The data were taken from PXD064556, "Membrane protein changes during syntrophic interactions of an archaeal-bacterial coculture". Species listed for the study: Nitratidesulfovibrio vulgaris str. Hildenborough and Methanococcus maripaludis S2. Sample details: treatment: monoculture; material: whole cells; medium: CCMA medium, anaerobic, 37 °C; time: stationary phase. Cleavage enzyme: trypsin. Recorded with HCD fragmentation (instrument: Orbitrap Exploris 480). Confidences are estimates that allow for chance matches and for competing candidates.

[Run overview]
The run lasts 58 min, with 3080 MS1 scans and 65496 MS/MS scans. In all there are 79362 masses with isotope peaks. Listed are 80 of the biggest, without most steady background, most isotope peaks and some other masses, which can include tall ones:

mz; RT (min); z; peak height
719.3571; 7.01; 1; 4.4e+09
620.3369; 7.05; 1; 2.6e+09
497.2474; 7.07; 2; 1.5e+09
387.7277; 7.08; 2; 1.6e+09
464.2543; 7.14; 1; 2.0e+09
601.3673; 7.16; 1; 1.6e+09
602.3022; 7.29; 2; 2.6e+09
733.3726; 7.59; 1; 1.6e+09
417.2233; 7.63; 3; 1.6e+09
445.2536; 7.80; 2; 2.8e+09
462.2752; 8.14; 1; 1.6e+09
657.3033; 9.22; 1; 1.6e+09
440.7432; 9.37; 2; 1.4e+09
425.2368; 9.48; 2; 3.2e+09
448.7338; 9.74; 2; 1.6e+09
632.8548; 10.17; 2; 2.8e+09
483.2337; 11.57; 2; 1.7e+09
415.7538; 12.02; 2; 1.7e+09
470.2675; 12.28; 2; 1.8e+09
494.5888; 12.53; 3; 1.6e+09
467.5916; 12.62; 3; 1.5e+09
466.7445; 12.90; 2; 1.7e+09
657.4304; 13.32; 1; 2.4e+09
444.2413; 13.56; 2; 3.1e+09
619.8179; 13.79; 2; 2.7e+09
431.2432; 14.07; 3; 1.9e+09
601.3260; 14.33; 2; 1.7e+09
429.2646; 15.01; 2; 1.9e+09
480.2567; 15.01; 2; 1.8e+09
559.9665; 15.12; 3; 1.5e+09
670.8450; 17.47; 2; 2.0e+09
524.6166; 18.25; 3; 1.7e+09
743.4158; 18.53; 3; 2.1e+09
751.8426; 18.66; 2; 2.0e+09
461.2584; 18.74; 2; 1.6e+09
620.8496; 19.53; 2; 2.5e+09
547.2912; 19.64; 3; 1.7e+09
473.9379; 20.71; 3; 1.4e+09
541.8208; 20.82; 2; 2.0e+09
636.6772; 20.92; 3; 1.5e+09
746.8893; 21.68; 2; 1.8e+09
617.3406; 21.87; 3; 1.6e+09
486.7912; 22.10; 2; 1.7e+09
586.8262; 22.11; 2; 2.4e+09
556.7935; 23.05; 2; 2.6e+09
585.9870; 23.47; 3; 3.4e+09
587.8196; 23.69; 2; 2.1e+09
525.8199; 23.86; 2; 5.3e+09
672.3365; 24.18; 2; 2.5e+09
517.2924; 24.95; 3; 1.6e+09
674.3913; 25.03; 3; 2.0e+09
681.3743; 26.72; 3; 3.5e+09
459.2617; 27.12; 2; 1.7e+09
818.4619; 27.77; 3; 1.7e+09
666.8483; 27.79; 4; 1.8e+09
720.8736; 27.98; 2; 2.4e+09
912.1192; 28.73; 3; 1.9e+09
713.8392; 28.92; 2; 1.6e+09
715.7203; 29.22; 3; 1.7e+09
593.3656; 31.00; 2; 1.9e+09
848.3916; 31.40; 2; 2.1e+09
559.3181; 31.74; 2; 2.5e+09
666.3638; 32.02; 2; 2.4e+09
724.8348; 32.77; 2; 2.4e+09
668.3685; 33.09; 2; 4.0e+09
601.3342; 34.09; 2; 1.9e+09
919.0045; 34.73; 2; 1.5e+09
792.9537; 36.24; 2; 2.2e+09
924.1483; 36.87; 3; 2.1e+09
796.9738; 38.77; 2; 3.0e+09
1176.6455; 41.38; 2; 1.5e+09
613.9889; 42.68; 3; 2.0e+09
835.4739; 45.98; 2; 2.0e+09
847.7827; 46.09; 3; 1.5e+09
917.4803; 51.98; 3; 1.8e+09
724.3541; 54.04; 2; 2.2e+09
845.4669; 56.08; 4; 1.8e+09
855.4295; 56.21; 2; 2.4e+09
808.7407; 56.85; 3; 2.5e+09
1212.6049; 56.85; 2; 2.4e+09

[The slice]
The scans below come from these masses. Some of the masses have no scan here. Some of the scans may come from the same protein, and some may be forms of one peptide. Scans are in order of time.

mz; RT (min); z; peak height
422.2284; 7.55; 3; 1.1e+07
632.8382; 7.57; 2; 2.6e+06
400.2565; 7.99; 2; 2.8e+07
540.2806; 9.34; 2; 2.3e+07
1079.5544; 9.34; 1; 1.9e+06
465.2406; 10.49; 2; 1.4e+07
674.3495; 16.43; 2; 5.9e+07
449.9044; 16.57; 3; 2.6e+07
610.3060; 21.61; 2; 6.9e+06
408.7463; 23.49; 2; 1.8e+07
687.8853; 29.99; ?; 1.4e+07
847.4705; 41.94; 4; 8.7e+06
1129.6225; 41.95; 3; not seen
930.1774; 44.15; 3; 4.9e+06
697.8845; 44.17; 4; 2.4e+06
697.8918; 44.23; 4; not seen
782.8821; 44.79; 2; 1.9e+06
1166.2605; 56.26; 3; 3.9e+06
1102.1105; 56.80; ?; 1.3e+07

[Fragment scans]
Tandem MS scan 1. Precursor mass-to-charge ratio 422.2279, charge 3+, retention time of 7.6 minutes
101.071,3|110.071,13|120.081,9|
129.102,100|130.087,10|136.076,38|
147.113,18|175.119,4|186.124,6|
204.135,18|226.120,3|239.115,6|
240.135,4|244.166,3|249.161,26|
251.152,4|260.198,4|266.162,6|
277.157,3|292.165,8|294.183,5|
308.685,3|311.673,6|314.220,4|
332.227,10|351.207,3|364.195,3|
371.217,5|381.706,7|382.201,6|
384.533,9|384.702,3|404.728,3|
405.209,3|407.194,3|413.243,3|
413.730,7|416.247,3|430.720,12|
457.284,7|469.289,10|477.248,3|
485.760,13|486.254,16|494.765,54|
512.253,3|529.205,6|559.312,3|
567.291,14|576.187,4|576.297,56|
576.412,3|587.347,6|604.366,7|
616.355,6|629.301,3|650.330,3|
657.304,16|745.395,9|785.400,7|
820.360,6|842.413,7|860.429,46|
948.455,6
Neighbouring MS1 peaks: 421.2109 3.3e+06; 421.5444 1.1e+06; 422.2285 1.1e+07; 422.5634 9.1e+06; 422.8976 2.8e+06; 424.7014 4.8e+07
Annotation:
147.113 y1 +K
204.135 y2 +G
332.227 y3 +K
469.289 y4 +H
616.355 y5 +F
308.685 y5 2+
745.395 y6 +E
860.429 y7 +D
430.720 y7 2+
494.765 y8 2+ +K
576.297 y9 2+ +Y
384.533 y9 3+
277.157 b2 +IY
129.102 y1-H2O
130.087 y1-NH3
186.124 y2-H2O
314.220 y3-H2O
364.195 y6-H2O 2+
842.413 y7-H2O
485.760 y8-H2O 2+
486.254 y8-NH3 2+
567.291 y9-H2O 2+
249.161 a2
266.162 internal HK
292.165 internal YK
407.194 internal YKD
529.205 internal DEFH
110.071 Imm-H
120.081 Imm-F
136.076 Imm-Y
Proposed peptide: IYKDEFHKGK (near certain)
Source protein: Leucine--tRNA ligase (leuS, Q6LZD2)

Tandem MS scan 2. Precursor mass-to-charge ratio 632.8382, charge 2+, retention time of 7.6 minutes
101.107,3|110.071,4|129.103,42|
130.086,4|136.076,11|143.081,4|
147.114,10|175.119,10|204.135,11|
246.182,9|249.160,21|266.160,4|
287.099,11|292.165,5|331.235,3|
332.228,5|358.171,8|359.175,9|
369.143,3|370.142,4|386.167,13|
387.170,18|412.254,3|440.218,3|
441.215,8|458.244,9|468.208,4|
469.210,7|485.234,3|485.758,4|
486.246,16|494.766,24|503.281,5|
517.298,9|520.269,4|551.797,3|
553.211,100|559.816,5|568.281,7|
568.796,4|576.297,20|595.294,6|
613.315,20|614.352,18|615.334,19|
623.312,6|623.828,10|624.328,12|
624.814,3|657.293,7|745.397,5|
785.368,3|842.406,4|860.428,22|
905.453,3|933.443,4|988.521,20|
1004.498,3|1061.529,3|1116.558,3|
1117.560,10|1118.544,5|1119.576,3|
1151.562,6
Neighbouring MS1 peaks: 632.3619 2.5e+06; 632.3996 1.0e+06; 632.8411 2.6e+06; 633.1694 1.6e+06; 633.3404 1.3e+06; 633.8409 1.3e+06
The same neutral mass as scan 1, in a different charge state and at about the same time. Recurring here: that scan's y1, y2, y3, y6, y7, y8 2+ and y9 2+.
Annotation:
147.114 y1 +K
204.135 y2 +G
332.228 y3 +K
745.397 y6 +EFH
860.428 y7 +D
988.521 y8 +K
494.766 y8 2+
1151.562 y9 +Y
576.297 y9 2+
520.269 b4
933.443 b7 +EFH
1061.529 b8 +K
1118.544 b9 +G
129.103 y1-H2O
130.086 y1-NH3
842.406 y7-H2O
485.758 y8-H2O 2+
486.246 y8-NH3 2+
249.160 a2
905.453 a7
623.828 prec-H2O 2+
624.328 prec-NH3 2+
101.107 Imm-K
110.071 Imm-H
136.076 Imm-Y
Proposed peptide: IYKDEFHKGK (near certain)
Source protein: Leucine--tRNA ligase (leuS, Q6LZD2)

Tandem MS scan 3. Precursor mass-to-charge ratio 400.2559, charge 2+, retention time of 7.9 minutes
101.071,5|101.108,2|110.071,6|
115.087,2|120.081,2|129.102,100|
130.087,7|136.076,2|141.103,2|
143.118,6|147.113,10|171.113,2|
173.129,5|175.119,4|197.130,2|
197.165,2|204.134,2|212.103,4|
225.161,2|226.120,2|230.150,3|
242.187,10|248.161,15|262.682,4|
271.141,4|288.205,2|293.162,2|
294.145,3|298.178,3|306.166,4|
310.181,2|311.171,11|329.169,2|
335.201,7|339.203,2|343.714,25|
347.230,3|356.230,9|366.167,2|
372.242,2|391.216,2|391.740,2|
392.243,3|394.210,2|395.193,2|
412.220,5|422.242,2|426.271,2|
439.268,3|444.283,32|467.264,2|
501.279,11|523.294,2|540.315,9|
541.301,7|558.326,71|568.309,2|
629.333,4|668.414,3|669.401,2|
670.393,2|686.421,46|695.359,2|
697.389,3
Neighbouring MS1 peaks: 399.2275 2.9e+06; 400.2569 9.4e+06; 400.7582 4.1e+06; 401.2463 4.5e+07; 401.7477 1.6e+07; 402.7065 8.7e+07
Annotation:
147.113 y1 +K
248.161 y2 +T
347.230 y3 +V
444.283 y4 +P
558.326 y5 +N
686.421 y6 +K
343.714 y6 2+
242.187 b2 +IK
356.230 b3 +N
129.102 y1-H2O
130.087 y1-NH3
230.150 y2-H2O
426.271 y4-H2O
540.315 y5-H2O
541.301 y5-NH3
668.414 y6-H2O
669.401 y6-NH3
335.201 y6-NH3 2+
225.161 b2-NH3
339.203 b3-NH3
391.740 prec-NH3 2+
197.130 internal PV
212.103 internal NP
298.178 internal PVT
311.171 internal NPV
412.220 internal NPVT
439.268 internal KNPV
101.108 Imm-K
Proposed peptide: IKNPVTK (near certain)
Source protein: Leucine--tRNA ligase (leuS, Q6LZD2)

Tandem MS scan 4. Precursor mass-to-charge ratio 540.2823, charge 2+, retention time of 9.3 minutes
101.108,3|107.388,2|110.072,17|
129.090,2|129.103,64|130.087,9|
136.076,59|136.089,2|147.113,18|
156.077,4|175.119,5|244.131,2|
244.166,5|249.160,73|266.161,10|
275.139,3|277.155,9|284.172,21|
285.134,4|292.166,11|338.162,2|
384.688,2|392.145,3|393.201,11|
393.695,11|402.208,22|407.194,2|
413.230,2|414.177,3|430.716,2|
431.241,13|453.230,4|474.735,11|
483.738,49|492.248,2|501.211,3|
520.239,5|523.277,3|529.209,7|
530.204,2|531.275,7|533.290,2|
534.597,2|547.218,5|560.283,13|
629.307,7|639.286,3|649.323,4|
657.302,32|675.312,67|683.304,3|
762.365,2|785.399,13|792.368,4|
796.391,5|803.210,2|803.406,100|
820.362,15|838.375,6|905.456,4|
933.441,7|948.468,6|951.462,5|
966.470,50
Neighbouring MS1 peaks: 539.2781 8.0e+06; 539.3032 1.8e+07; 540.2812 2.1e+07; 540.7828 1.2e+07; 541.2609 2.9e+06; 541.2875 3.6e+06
Against scan 2, the neutral mass is about 185.11 Da lighter. Shared peaks include scan 2's b7 and y1. Shifted by that mass, divided by the ion's charge: that scan's y6 to 560.283 (y4 here), y7 to 675.312 (y5 here), y8 to 803.406 (y6 here), y8 2+ to 402.208 (y6 2+ here), y9 to 966.470 (y7 here).
Annotation:
147.113 y1 +K
284.172 y2 +H
431.241 y3 +F
560.283 y4 +E
675.312 y5 +D
338.162 y5 2+
803.406 y6 +K
402.208 y6 2+
966.470 y7 +Y
483.738 y7 2+
277.155 b2 +IY
649.323 b5 +KDE
796.391 b6 +F
933.441 b7 +H
129.103 y1-H2O
130.087 y1-NH3
266.161 y2-H2O
413.230 y3-H2O
657.302 y5-H2O
785.399 y6-H2O
393.201 y6-H2O 2+
393.695 y6-NH3 2+
474.735 y7-H2O 2+
249.160 a2
905.456 a7
531.275 prec-H2O 2+
244.131 internal KD
285.134 internal FH
292.166 internal YK
392.145 internal DEF
407.194 internal YKD
414.177 internal EFH
520.239 internal KDEF
529.209 internal DEFH
101.108 Imm-K
110.072 Imm-H
136.076 Imm-Y
Proposed peptide: IYKDEFHK (near certain)
Source protein: Leucine--tRNA ligase (leuS, Q6LZD2)

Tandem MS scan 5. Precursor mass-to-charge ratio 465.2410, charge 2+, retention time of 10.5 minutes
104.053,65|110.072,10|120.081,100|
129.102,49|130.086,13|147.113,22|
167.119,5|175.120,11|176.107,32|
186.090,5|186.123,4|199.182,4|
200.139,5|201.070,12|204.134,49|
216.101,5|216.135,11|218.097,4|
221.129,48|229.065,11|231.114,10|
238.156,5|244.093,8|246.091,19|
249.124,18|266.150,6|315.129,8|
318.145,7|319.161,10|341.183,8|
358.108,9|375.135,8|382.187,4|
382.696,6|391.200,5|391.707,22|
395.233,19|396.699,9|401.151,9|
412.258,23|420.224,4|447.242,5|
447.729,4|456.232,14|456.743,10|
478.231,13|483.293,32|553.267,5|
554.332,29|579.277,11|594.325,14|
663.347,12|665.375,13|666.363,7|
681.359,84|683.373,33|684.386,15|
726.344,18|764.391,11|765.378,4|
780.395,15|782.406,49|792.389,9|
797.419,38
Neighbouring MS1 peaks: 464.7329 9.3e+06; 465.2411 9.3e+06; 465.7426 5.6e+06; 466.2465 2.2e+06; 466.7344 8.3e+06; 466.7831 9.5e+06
Annotation:
147.113 y1 +K
204.134 y2 +G
319.161 y3 +D
594.325 y5 +KF
681.359 y6 +S
341.183 y6 2+
782.406 y7 +T
391.707 y7 2+
249.124 b2 +FT
726.344 b6
129.102 y1-H2O
130.086 y1-NH3
186.123 y2-H2O
663.347 y6-H2O
764.391 y7-H2O
765.378 y7-NH3
382.696 y7-H2O 2+
231.114 b2-H2O
318.145 b3-H2O
221.129 a2
456.232 prec-H2O 2+
216.135 internal SK
391.200 internal KFD
478.231 internal SKFD
120.081 Imm-F
Proposed peptide: FTSKFDGK (near certain)
Source protein: Leucine--tRNA ligase (leuS, Q6LZD2)

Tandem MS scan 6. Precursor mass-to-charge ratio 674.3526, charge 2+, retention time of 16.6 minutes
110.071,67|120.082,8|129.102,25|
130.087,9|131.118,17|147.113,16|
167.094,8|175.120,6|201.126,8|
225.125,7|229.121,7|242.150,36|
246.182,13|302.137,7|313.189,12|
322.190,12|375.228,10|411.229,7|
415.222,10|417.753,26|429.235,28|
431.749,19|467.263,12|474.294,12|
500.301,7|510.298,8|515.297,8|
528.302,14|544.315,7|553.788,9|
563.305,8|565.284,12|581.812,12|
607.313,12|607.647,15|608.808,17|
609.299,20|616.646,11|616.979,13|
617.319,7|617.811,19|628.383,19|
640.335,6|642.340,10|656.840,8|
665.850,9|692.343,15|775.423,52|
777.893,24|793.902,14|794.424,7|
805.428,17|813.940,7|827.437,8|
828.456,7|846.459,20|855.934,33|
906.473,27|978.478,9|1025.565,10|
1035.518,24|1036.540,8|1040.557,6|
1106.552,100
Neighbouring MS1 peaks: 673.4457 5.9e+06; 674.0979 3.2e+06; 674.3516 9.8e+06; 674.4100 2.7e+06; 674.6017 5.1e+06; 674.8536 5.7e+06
Annotation:
147.113 y1 +K
563.305 y4 +EMR
692.343 y5 +E
805.428 y6 +I
906.473 y7 +T
1035.518 y8 +E
1106.552 y9 +A
553.788 y9 2+
617.811 y10 2+ +Q
242.150 b2 +IQ
313.189 b3 +A
129.102 y1-H2O
130.087 y1-NH3
608.808 y10-H2O 2+
609.299 y10-NH3 2+
225.125 b2-NH3
665.850 prec-NH3 2+
302.137 internal AET
415.222 internal AETI
Proposed peptide: IQAETIEEMRK (near certain)
Source protein: Leucine--tRNA ligase (leuS, Q6LZD2)
Probably co-isolated: KRTEIPHANDTSFGVGHAPLSTTEK (4+), giving b4 515.297, y5 565.284, b5 628.383, y7 775.423, y8 846.459

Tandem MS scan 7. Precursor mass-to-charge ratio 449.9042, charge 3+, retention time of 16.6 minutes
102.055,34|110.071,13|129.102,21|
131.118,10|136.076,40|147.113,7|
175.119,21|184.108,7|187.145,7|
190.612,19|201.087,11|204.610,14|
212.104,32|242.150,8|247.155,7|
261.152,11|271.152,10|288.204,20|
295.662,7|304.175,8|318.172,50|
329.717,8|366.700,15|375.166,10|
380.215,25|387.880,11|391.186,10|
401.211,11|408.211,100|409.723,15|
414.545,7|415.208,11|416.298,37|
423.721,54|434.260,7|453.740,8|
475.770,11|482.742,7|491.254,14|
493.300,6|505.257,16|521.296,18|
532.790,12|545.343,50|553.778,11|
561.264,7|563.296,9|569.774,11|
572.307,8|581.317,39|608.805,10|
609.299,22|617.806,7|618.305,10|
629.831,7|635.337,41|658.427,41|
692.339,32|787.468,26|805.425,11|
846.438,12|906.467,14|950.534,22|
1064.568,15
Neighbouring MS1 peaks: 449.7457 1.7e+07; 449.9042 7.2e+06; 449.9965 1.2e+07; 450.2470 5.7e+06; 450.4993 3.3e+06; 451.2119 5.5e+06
The same neutral mass as scan 6, in a different charge state and at about the same time. The peaks in common include that scan's b2, y1, y4, y5, y6, y7, y9 2+ and y10 2+.
Annotation:
147.113 y1 +K
434.260 y3 +MR
563.296 y4 +E
692.339 y5 +E
805.425 y6 +I
906.467 y7 +T
453.740 y7 2+
553.778 y9 2+ +AE
617.806 y10 2+ +Q
242.150 b2 +IQ
129.102 y1-H2O
608.805 y10-H2O 2+
609.299 y10-NH3 2+
102.055 Imm-E
618.305 y10 2+ isotope
Proposed peptide: IQAETIEEMRK (very likely)
Source protein: Leucine--tRNA ligase (leuS, Q6LZD2)
Probably co-isolated: RNHLNPNYELEKLR (4+), giving y1 175.119, b2 271.152, y2 288.204, b3 408.211, y3 416.298, b4 521.296, y4 545.343, b5 635.337, y5 658.427, y6 787.468, b7 846.438, y7 950.534, y8 1064.568

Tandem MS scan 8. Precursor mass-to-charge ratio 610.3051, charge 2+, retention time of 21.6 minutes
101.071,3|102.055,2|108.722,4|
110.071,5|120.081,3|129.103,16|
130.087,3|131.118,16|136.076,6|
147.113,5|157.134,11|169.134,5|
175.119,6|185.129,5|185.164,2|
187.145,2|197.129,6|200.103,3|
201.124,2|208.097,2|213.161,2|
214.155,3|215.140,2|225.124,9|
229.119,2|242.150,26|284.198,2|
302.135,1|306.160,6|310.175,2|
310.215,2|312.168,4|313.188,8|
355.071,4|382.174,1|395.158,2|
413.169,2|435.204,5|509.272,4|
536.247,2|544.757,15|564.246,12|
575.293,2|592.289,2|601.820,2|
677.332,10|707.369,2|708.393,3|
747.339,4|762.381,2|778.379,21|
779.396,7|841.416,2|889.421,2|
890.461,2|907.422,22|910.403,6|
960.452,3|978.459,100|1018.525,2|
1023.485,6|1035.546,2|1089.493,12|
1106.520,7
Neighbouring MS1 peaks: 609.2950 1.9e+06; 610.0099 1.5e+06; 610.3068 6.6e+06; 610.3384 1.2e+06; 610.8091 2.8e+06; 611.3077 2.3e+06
Against scan 6, this peptide measures about 128.10 Da lighter. Recurring here: that scan's b2 and b3. Shifted by that mass: scan 6's y4 to 435.204 (y3 here), y5 to 564.246 (y4 here), y6 to 677.332 (y5 here), y7 to 778.379 (y6 here), y8 to 907.422 (y7 here).
Annotation:
175.119 y1 +R
306.160 y2 +M
435.204 y3 +E
564.246 y4 +E
677.332 y5 +I
778.379 y6 +T
907.422 y7 +E
978.459 y8 +A
1106.520 y9 +Q
242.150 b2 +IQ
313.188 b3 +A
960.452 y8-H2O
1089.493 y9-NH3
544.757 y9-H2O 2+
225.124 b2-NH3
214.155 a2
187.145 internal TI-CO
197.129 internal TI-H2O
200.103 internal QA
215.140 internal TI
302.135 internal AET
101.071 Imm-Q
102.055 Imm-E
Proposed peptide: IQAETIEEMR (near certain)
Source protein: Leucine--tRNA ligase (leuS, Q6LZD2)

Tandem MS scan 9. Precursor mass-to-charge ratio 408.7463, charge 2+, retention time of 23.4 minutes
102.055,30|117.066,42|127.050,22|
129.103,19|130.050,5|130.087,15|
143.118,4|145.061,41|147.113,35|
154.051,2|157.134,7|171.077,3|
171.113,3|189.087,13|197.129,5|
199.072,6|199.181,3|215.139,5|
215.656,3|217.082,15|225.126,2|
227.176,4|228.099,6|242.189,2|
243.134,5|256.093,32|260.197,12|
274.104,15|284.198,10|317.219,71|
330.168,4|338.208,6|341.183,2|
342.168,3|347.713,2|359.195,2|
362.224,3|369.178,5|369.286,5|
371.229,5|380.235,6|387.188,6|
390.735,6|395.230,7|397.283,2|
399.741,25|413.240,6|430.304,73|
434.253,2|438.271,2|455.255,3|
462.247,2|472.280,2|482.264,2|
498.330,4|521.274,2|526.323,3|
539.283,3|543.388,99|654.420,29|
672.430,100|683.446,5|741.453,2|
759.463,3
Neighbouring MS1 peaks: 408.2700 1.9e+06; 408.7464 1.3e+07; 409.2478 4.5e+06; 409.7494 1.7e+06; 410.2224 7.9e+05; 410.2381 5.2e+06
Annotation:
147.113 y1 +K
260.197 y2 +L
317.219 y3 +G
430.304 y4 +L
215.656 y4 2+
543.388 y5 +L
672.430 y6 +E
759.463 y7 +S
380.235 y7 2+
145.061 b2 +GS
274.104 b3 +E
387.188 b4 +L
129.103 y1-H2O
130.087 y1-NH3
242.189 y2-H2O
654.420 y6-H2O
741.453 y7-H2O
371.229 y7-H2O 2+
127.050 b2-H2O
256.093 b3-H2O
369.178 b4-H2O
482.264 b5-H2O
539.283 b6-H2O
117.066 a2
359.195 a4
399.741 prec-H2O 2+
143.118 internal LG-CO
171.113 internal LG
189.087 internal SE-CO
199.072 internal SE-H2O
199.181 internal LL-CO
215.139 internal EL-CO
217.082 internal SE
225.126 internal EL-H2O
227.176 internal LL
243.134 internal EL
284.198 internal LLG
330.168 internal SEL
397.283 internal LLGL
413.240 internal ELLG
102.055 Imm-E
Proposed peptide: GSELLGLK (toss-up) or GSELIGLK (toss-up)
Mass alone cannot separate the I and L versions.
Source protein: Leucine--tRNA ligase (leuS, Q6LZD2)

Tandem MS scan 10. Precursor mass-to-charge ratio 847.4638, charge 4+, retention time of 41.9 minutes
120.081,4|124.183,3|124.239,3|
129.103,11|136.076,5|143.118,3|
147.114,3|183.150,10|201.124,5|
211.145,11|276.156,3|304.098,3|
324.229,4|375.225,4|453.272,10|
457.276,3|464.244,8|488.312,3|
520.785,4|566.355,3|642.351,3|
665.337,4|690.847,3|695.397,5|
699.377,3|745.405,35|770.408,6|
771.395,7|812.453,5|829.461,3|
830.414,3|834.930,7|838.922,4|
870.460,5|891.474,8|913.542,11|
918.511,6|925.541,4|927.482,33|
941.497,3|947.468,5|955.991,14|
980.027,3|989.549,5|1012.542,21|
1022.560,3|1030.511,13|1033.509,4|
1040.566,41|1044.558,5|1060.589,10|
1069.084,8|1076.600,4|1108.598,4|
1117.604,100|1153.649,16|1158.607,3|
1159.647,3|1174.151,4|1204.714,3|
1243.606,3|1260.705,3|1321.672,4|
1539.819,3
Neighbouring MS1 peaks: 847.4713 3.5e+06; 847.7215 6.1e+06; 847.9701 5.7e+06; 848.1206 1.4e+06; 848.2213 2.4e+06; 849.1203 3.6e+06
Annotation:
147.114 y1 +K
276.156 y2 +E
375.225 y3 +V
488.312 y4 +I
913.542 y8
457.276 y8 2+
1076.600 y9 +Y
1204.714 y10 +K
1539.819 y13 +GYD
770.408 y13 2+
834.930 y14 2+ +E
891.474 y15 2+ +I
955.991 y16 2+ +E
1012.542 y17 2+ +I
1069.084 y18 2+ +L
1117.604 y19 2+ +P
745.405 y19 3+
1174.151 y20 2+ +I
642.351 b6
771.395 b7 +E
870.460 b8 +V
927.482 b9 +G
464.244 b9 2+
1040.566 b10 +L
520.785 b10 2+
1153.649 b11 +I
129.103 y1-H2O
947.468 y16-NH3 2+
1108.598 y19-H2O 2+
1022.560 b10-H2O
201.124 a2
183.150 internal IP-CO
211.145 internal IP
324.229 internal LIP
453.272 internal PLIE
566.355 internal PLIEI
695.397 internal PLIEIE
136.076 Imm-Y
Proposed peptide: DLGKVEEVGLIPLIEIEGYDKYPAKEIVEK (near certain)
Source protein: Leucine--tRNA ligase (leuS, Q6LZD2)
Probably co-isolated: DMGMTVAAGMAIQVTAK (2+), giving b3 304.098, y9 918.511, y10 989.549, y11 1060.589, y13 1260.705

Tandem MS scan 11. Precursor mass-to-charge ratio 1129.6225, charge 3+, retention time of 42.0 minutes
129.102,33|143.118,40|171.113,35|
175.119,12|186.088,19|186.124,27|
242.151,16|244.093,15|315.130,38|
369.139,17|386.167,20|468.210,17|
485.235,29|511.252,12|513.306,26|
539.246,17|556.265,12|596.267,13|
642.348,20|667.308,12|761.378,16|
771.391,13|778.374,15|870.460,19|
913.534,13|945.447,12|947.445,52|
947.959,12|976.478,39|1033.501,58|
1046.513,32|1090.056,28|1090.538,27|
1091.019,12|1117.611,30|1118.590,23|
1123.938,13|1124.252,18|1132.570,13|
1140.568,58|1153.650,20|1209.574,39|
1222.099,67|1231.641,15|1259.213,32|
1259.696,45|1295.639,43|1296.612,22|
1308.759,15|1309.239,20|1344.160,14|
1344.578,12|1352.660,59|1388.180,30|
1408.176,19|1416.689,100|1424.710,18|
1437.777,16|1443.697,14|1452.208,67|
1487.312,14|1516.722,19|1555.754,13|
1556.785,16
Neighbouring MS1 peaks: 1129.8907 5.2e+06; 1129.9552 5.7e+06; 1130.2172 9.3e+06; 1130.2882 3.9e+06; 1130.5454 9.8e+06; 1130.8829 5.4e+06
The same neutral mass as scan 10, in a different charge state and at about the same time. Recurring here: scan 10's b6, b7, b8, b11, y8 and y19 2+.
Annotation:
913.534 y8
1117.611 y19 2+
1437.777 y25 2+
1487.312 y26 2+ +V
513.306 b5
642.348 b6 +E
771.391 b7 +E
870.460 b8 +V
1153.650 b11 +GLI
129.102 y1-H2O
1123.938 prec-NH3 3+
Proposed peptide: DLGKVEEVGLIPLIEIEGYDKYPAKEIVEK (toss-up)
Source protein: Leucine--tRNA ligase (leuS, Q6LZD2), if the peptide is right
Probably co-isolated: AVANEAGANFYTINGPEIMSKYVGETEENLR (3+), giving b2 171.113, y1 175.119, b3 242.151, b5 485.235, y6 761.378, b10 945.447, y8 947.445, y9 1046.513, y10 1209.574, y12 1424.710, y13 1555.754

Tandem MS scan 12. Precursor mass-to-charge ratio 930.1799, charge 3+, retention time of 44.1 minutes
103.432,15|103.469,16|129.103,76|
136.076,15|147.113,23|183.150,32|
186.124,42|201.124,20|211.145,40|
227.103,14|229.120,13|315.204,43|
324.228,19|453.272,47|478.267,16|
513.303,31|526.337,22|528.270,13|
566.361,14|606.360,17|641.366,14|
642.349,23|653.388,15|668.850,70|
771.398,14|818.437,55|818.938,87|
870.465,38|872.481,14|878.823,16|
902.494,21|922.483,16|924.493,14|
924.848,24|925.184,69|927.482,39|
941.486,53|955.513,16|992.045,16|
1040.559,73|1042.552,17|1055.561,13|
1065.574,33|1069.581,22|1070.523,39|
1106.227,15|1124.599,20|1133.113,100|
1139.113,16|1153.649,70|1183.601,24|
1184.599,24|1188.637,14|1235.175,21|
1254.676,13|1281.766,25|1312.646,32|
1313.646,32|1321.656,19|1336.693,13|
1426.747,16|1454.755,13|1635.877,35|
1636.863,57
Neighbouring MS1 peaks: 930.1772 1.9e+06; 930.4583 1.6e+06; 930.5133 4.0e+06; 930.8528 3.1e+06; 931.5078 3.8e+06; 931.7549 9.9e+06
Relative to scan 10, this peptide measures about 598.31 Da lighter. Recurring here: that scan's b6, b7, b8, b9, b10, b11 and y1. Moved by the same mass, divided by the ion's charge: that scan's y19 2+ to 818.437 (y14 2+ here).
Annotation:
147.113 y1 +K
315.204 y3 +PA
478.267 y4 +Y
606.360 y5 +K
941.486 y8 +GYD
1070.523 y9 +E
1183.601 y10 +I
1312.646 y11 +E
1635.877 y14 +PLI
818.437 y14 2+
229.120 b2 +DL
513.303 b5 +GKV
642.349 b6 +E
771.398 b7 +E
870.465 b8 +V
927.482 b9 +G
1040.559 b10 +L
1153.649 b11 +I
129.103 y1-H2O
1065.574 y19-NH3 2+
201.124 a2
924.493 prec-NH3 3+
324.228 internal LIP
453.272 internal PLIE
566.361 internal PLIEI
136.076 Imm-Y
818.938 y14 2+ isotope
1184.599 y10 isotope
1313.646 y11 isotope
Proposed peptide: DLGKVEEVGLIPLIEIEGYDKYPAK (near certain)
Source protein: Leucine--tRNA ligase (leuS, Q6LZD2)

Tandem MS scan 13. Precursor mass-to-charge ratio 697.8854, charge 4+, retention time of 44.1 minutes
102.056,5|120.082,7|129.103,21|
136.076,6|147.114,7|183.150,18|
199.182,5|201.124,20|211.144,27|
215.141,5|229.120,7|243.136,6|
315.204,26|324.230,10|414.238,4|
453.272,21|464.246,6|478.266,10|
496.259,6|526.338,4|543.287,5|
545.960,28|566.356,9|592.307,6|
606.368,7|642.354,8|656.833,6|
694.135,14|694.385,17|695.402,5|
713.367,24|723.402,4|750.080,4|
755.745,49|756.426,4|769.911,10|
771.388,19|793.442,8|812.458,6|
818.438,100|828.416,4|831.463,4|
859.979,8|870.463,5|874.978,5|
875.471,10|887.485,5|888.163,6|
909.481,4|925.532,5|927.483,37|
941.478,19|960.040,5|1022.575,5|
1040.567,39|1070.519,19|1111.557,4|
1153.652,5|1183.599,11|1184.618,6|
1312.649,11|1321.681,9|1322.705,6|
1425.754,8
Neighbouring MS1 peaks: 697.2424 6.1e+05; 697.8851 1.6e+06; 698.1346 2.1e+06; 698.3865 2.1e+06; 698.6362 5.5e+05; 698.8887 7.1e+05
The same neutral mass as scan 12, at another charge and at about the same time. Recurring here: scan 12's y3, y4, y5, y8, y9, y10, y11 and y14 2+.
Annotation:
147.114 y1 +K
315.204 y3 +PA
478.266 y4 +Y
606.368 y5 +K
941.478 y8 +GYD
1070.519 y9 +E
1183.599 y10 +I
592.307 y10 2+
1312.649 y11 +E
656.833 y11 2+
1425.754 y12 +I
713.367 y12 2+
769.911 y13 2+ +L
818.438 y14 2+ +P
545.960 y14 3+
874.978 y15 2+ +I
960.040 y17 2+ +GL
229.120 b2 +DL
414.238 b4 +GK
642.354 b6 +VE
771.388 b7 +E
870.463 b8 +V
927.483 b9 +G
464.246 b9 2+
1040.567 b10 +L
1153.652 b11 +I
129.103 y1-H2O
909.481 b9-H2O
1022.575 b10-H2O
201.124 a2
183.150 internal IP-CO
211.144 internal IP
215.141 internal IE-CO
243.136 internal IE
324.230 internal LIP
453.272 internal PLIE
566.356 internal PLIEI
695.402 internal PLIEIE
102.056 Imm-E
136.076 Imm-Y
Proposed peptide: DLGKVEEVGLIPLIEIEGYDKYPAK (near certain)
Source protein: Leucine--tRNA ligase (leuS, Q6LZD2)

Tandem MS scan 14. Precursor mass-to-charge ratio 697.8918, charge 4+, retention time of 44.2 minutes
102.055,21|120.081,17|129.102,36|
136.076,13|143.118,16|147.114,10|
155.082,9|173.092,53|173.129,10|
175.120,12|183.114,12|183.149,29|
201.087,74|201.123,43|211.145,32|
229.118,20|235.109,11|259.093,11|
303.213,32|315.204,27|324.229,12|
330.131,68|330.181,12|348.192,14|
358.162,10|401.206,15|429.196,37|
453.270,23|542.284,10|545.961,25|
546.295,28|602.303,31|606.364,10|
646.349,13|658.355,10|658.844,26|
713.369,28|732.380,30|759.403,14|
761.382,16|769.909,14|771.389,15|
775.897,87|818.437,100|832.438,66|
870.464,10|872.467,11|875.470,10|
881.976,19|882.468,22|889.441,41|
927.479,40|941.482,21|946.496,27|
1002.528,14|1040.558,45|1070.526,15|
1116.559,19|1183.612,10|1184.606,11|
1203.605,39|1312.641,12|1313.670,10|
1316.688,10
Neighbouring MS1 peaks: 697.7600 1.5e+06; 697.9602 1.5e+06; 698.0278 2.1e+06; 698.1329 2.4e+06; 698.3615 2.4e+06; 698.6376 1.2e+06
The same neutral mass as scan 12, at another charge and at about the same time. The peaks in common include scan 12's y1, y3, y5, y8, y9, y10, y11 and y14 2+.
Annotation:
147.114 y1 +K
315.204 y3 +PA
606.364 y5 +KY
941.482 y8 +GYD
1070.526 y9 +E
1183.612 y10 +I
1312.641 y11 +E
713.369 y12 2+ +I
769.909 y13 2+ +L
818.437 y14 2+ +P
545.961 y14 3+
759.403 y20 3+
229.118 b2 +DL
771.389 b7
870.464 b8 +V
927.479 b9 +G
1040.558 b10 +L
129.102 y1-H2O
201.123 a2
324.229 internal LIP
358.162 internal VEE
429.196 internal EIEG
453.270 internal PLIE
102.055 Imm-E
136.076 Imm-Y
546.295 y14 3+ isotope
1184.606 y10 isotope
Proposed peptide: DLGKVEEVGLIPLIEIEGYDKYPAK (very likely)
Source protein: Leucine--tRNA ligase (leuS, Q6LZD2)

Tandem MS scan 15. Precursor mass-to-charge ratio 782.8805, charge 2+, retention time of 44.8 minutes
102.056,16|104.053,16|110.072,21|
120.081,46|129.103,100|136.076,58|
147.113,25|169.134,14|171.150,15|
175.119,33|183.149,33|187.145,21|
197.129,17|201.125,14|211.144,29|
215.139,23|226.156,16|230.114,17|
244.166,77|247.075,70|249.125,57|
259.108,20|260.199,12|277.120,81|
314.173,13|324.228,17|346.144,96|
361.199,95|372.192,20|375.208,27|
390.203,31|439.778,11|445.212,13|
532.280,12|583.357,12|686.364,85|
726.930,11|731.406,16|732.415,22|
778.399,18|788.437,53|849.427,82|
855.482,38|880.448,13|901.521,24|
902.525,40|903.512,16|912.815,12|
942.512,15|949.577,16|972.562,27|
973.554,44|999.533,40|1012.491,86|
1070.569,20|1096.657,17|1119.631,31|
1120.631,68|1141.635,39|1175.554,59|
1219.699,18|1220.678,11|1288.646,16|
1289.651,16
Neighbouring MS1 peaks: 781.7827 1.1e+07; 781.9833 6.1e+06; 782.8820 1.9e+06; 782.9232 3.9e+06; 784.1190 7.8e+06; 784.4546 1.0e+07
Annotation:
175.119 y1 +R
361.199 y2 +W
686.364 y5 +PLD
849.427 y6 +Y
1012.491 y7 +Y
1175.554 y8 +Y
1288.646 y9 +L
277.120 b2 +EF
390.203 b3 +L
259.108 b2-H2O
372.192 b3-H2O
102.056 a1
249.125 a2
120.081 Imm-F
136.076 Imm-Y
1289.651 y9 isotope
Proposed peptide: EFLYYYPLDWR (near certain)
Source protein: Leucine--tRNA ligase (leuS, Q6LZD2)
Probably co-isolated: MDVVFALGGSVLMPK (2+), giving y1 147.113, y2 244.166, b2 247.075, b3 346.144, y3 375.208, b4 445.212, y8 788.437, y9 901.521, y10 972.562, y11 1119.631

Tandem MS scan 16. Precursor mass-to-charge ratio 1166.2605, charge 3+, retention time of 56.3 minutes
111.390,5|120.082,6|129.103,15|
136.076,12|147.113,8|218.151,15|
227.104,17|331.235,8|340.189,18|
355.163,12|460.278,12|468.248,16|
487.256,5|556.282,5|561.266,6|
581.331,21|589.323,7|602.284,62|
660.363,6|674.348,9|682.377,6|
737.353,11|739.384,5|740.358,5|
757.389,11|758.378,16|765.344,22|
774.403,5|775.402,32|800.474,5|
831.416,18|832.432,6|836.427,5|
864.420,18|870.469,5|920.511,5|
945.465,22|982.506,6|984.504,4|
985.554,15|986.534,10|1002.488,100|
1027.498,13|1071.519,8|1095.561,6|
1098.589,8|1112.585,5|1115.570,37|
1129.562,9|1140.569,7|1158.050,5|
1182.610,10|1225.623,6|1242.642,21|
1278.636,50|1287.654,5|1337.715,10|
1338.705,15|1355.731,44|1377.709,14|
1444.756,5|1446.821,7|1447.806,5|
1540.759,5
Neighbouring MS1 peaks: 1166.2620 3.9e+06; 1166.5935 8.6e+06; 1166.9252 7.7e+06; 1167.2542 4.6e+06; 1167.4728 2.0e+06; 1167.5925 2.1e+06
Annotation:
147.113 y1 +K
218.151 y2 +A
331.235 y3 +I
460.278 y4 +E
589.323 y5 +E
660.363 y6 +A
774.403 y7 +N
831.416 y8 +G
945.465 y9 +N
1002.488 y10 +G
1115.570 y11 +L
1278.636 y12 +Y
1377.709 y13 +V
1540.759 y14 +Y
1071.519 y19 2+
561.266 b5
674.348 b6 +L
775.402 b7 +T
1129.562 b10 +PEQ
1242.642 b11 +L
1355.731 b12 +I
129.103 y1-H2O
757.389 b7-H2O
758.378 b7-NH3
1225.623 b11-NH3
1337.715 b12-H2O
1338.705 b12-NH3
227.104 internal PE
340.189 internal IPE
355.163 internal PEQ
468.248 internal PEQL
487.256 internal PELF
581.331 internal PEQLI
602.284 internal PELFD
765.344 internal PELFDY
120.082 Imm-F
136.076 Imm-Y
Proposed peptide: FINEGLTPEQLIPELFDYVYLGNGNAEEIAK (near certain)
Source protein: Leucine--tRNA ligase (leuS, Q6LZD2)

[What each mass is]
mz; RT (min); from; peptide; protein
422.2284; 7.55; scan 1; IYKDEFHKGK; leuS
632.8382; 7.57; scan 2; IYKDEFHKGK; leuS
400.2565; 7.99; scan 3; IKNPVTK; leuS
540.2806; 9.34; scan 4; IYKDEFHK; leuS
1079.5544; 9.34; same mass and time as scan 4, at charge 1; IYKDEFHK; leuS
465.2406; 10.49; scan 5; FTSKFDGK; leuS
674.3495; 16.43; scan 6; IQAETIEEMRK; leuS
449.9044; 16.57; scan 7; IQAETIEEMRK; leuS
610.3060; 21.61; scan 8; IQAETIEEMR; leuS
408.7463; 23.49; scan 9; GSELLGLK (I or L uncertain); leuS
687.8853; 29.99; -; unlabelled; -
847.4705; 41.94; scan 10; DLGKVEEVGLIPLIEIEGYDKYPAKEIVEK; leuS
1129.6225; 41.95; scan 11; DLGKVEEVGLIPLIEIEGYDKYPAKEIVEK (uncertain); leuS, if the peptide is right
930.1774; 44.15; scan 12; DLGKVEEVGLIPLIEIEGYDKYPAK; leuS
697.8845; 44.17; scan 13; DLGKVEEVGLIPLIEIEGYDKYPAK; leuS
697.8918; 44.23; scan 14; DLGKVEEVGLIPLIEIEGYDKYPAK; leuS
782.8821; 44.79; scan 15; EFLYYYPLDWR; leuS
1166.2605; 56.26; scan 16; FINEGLTPEQLIPELFDYVYLGNGNAEEIAK; leuS
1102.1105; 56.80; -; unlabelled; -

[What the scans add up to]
- Scans 1, 2, 3, 4, 5, 6, 7, 8, 9, 10, 12, 13, 14, 15 and 16: 11 peptides of Leucine--tRNA ligase (leuS, Q6LZD2). These scans cover residues 220-227, 305-319, 355-384, 403-412, 549-579 and 583-604 of its 955 residues. Scan 11 may belong here too.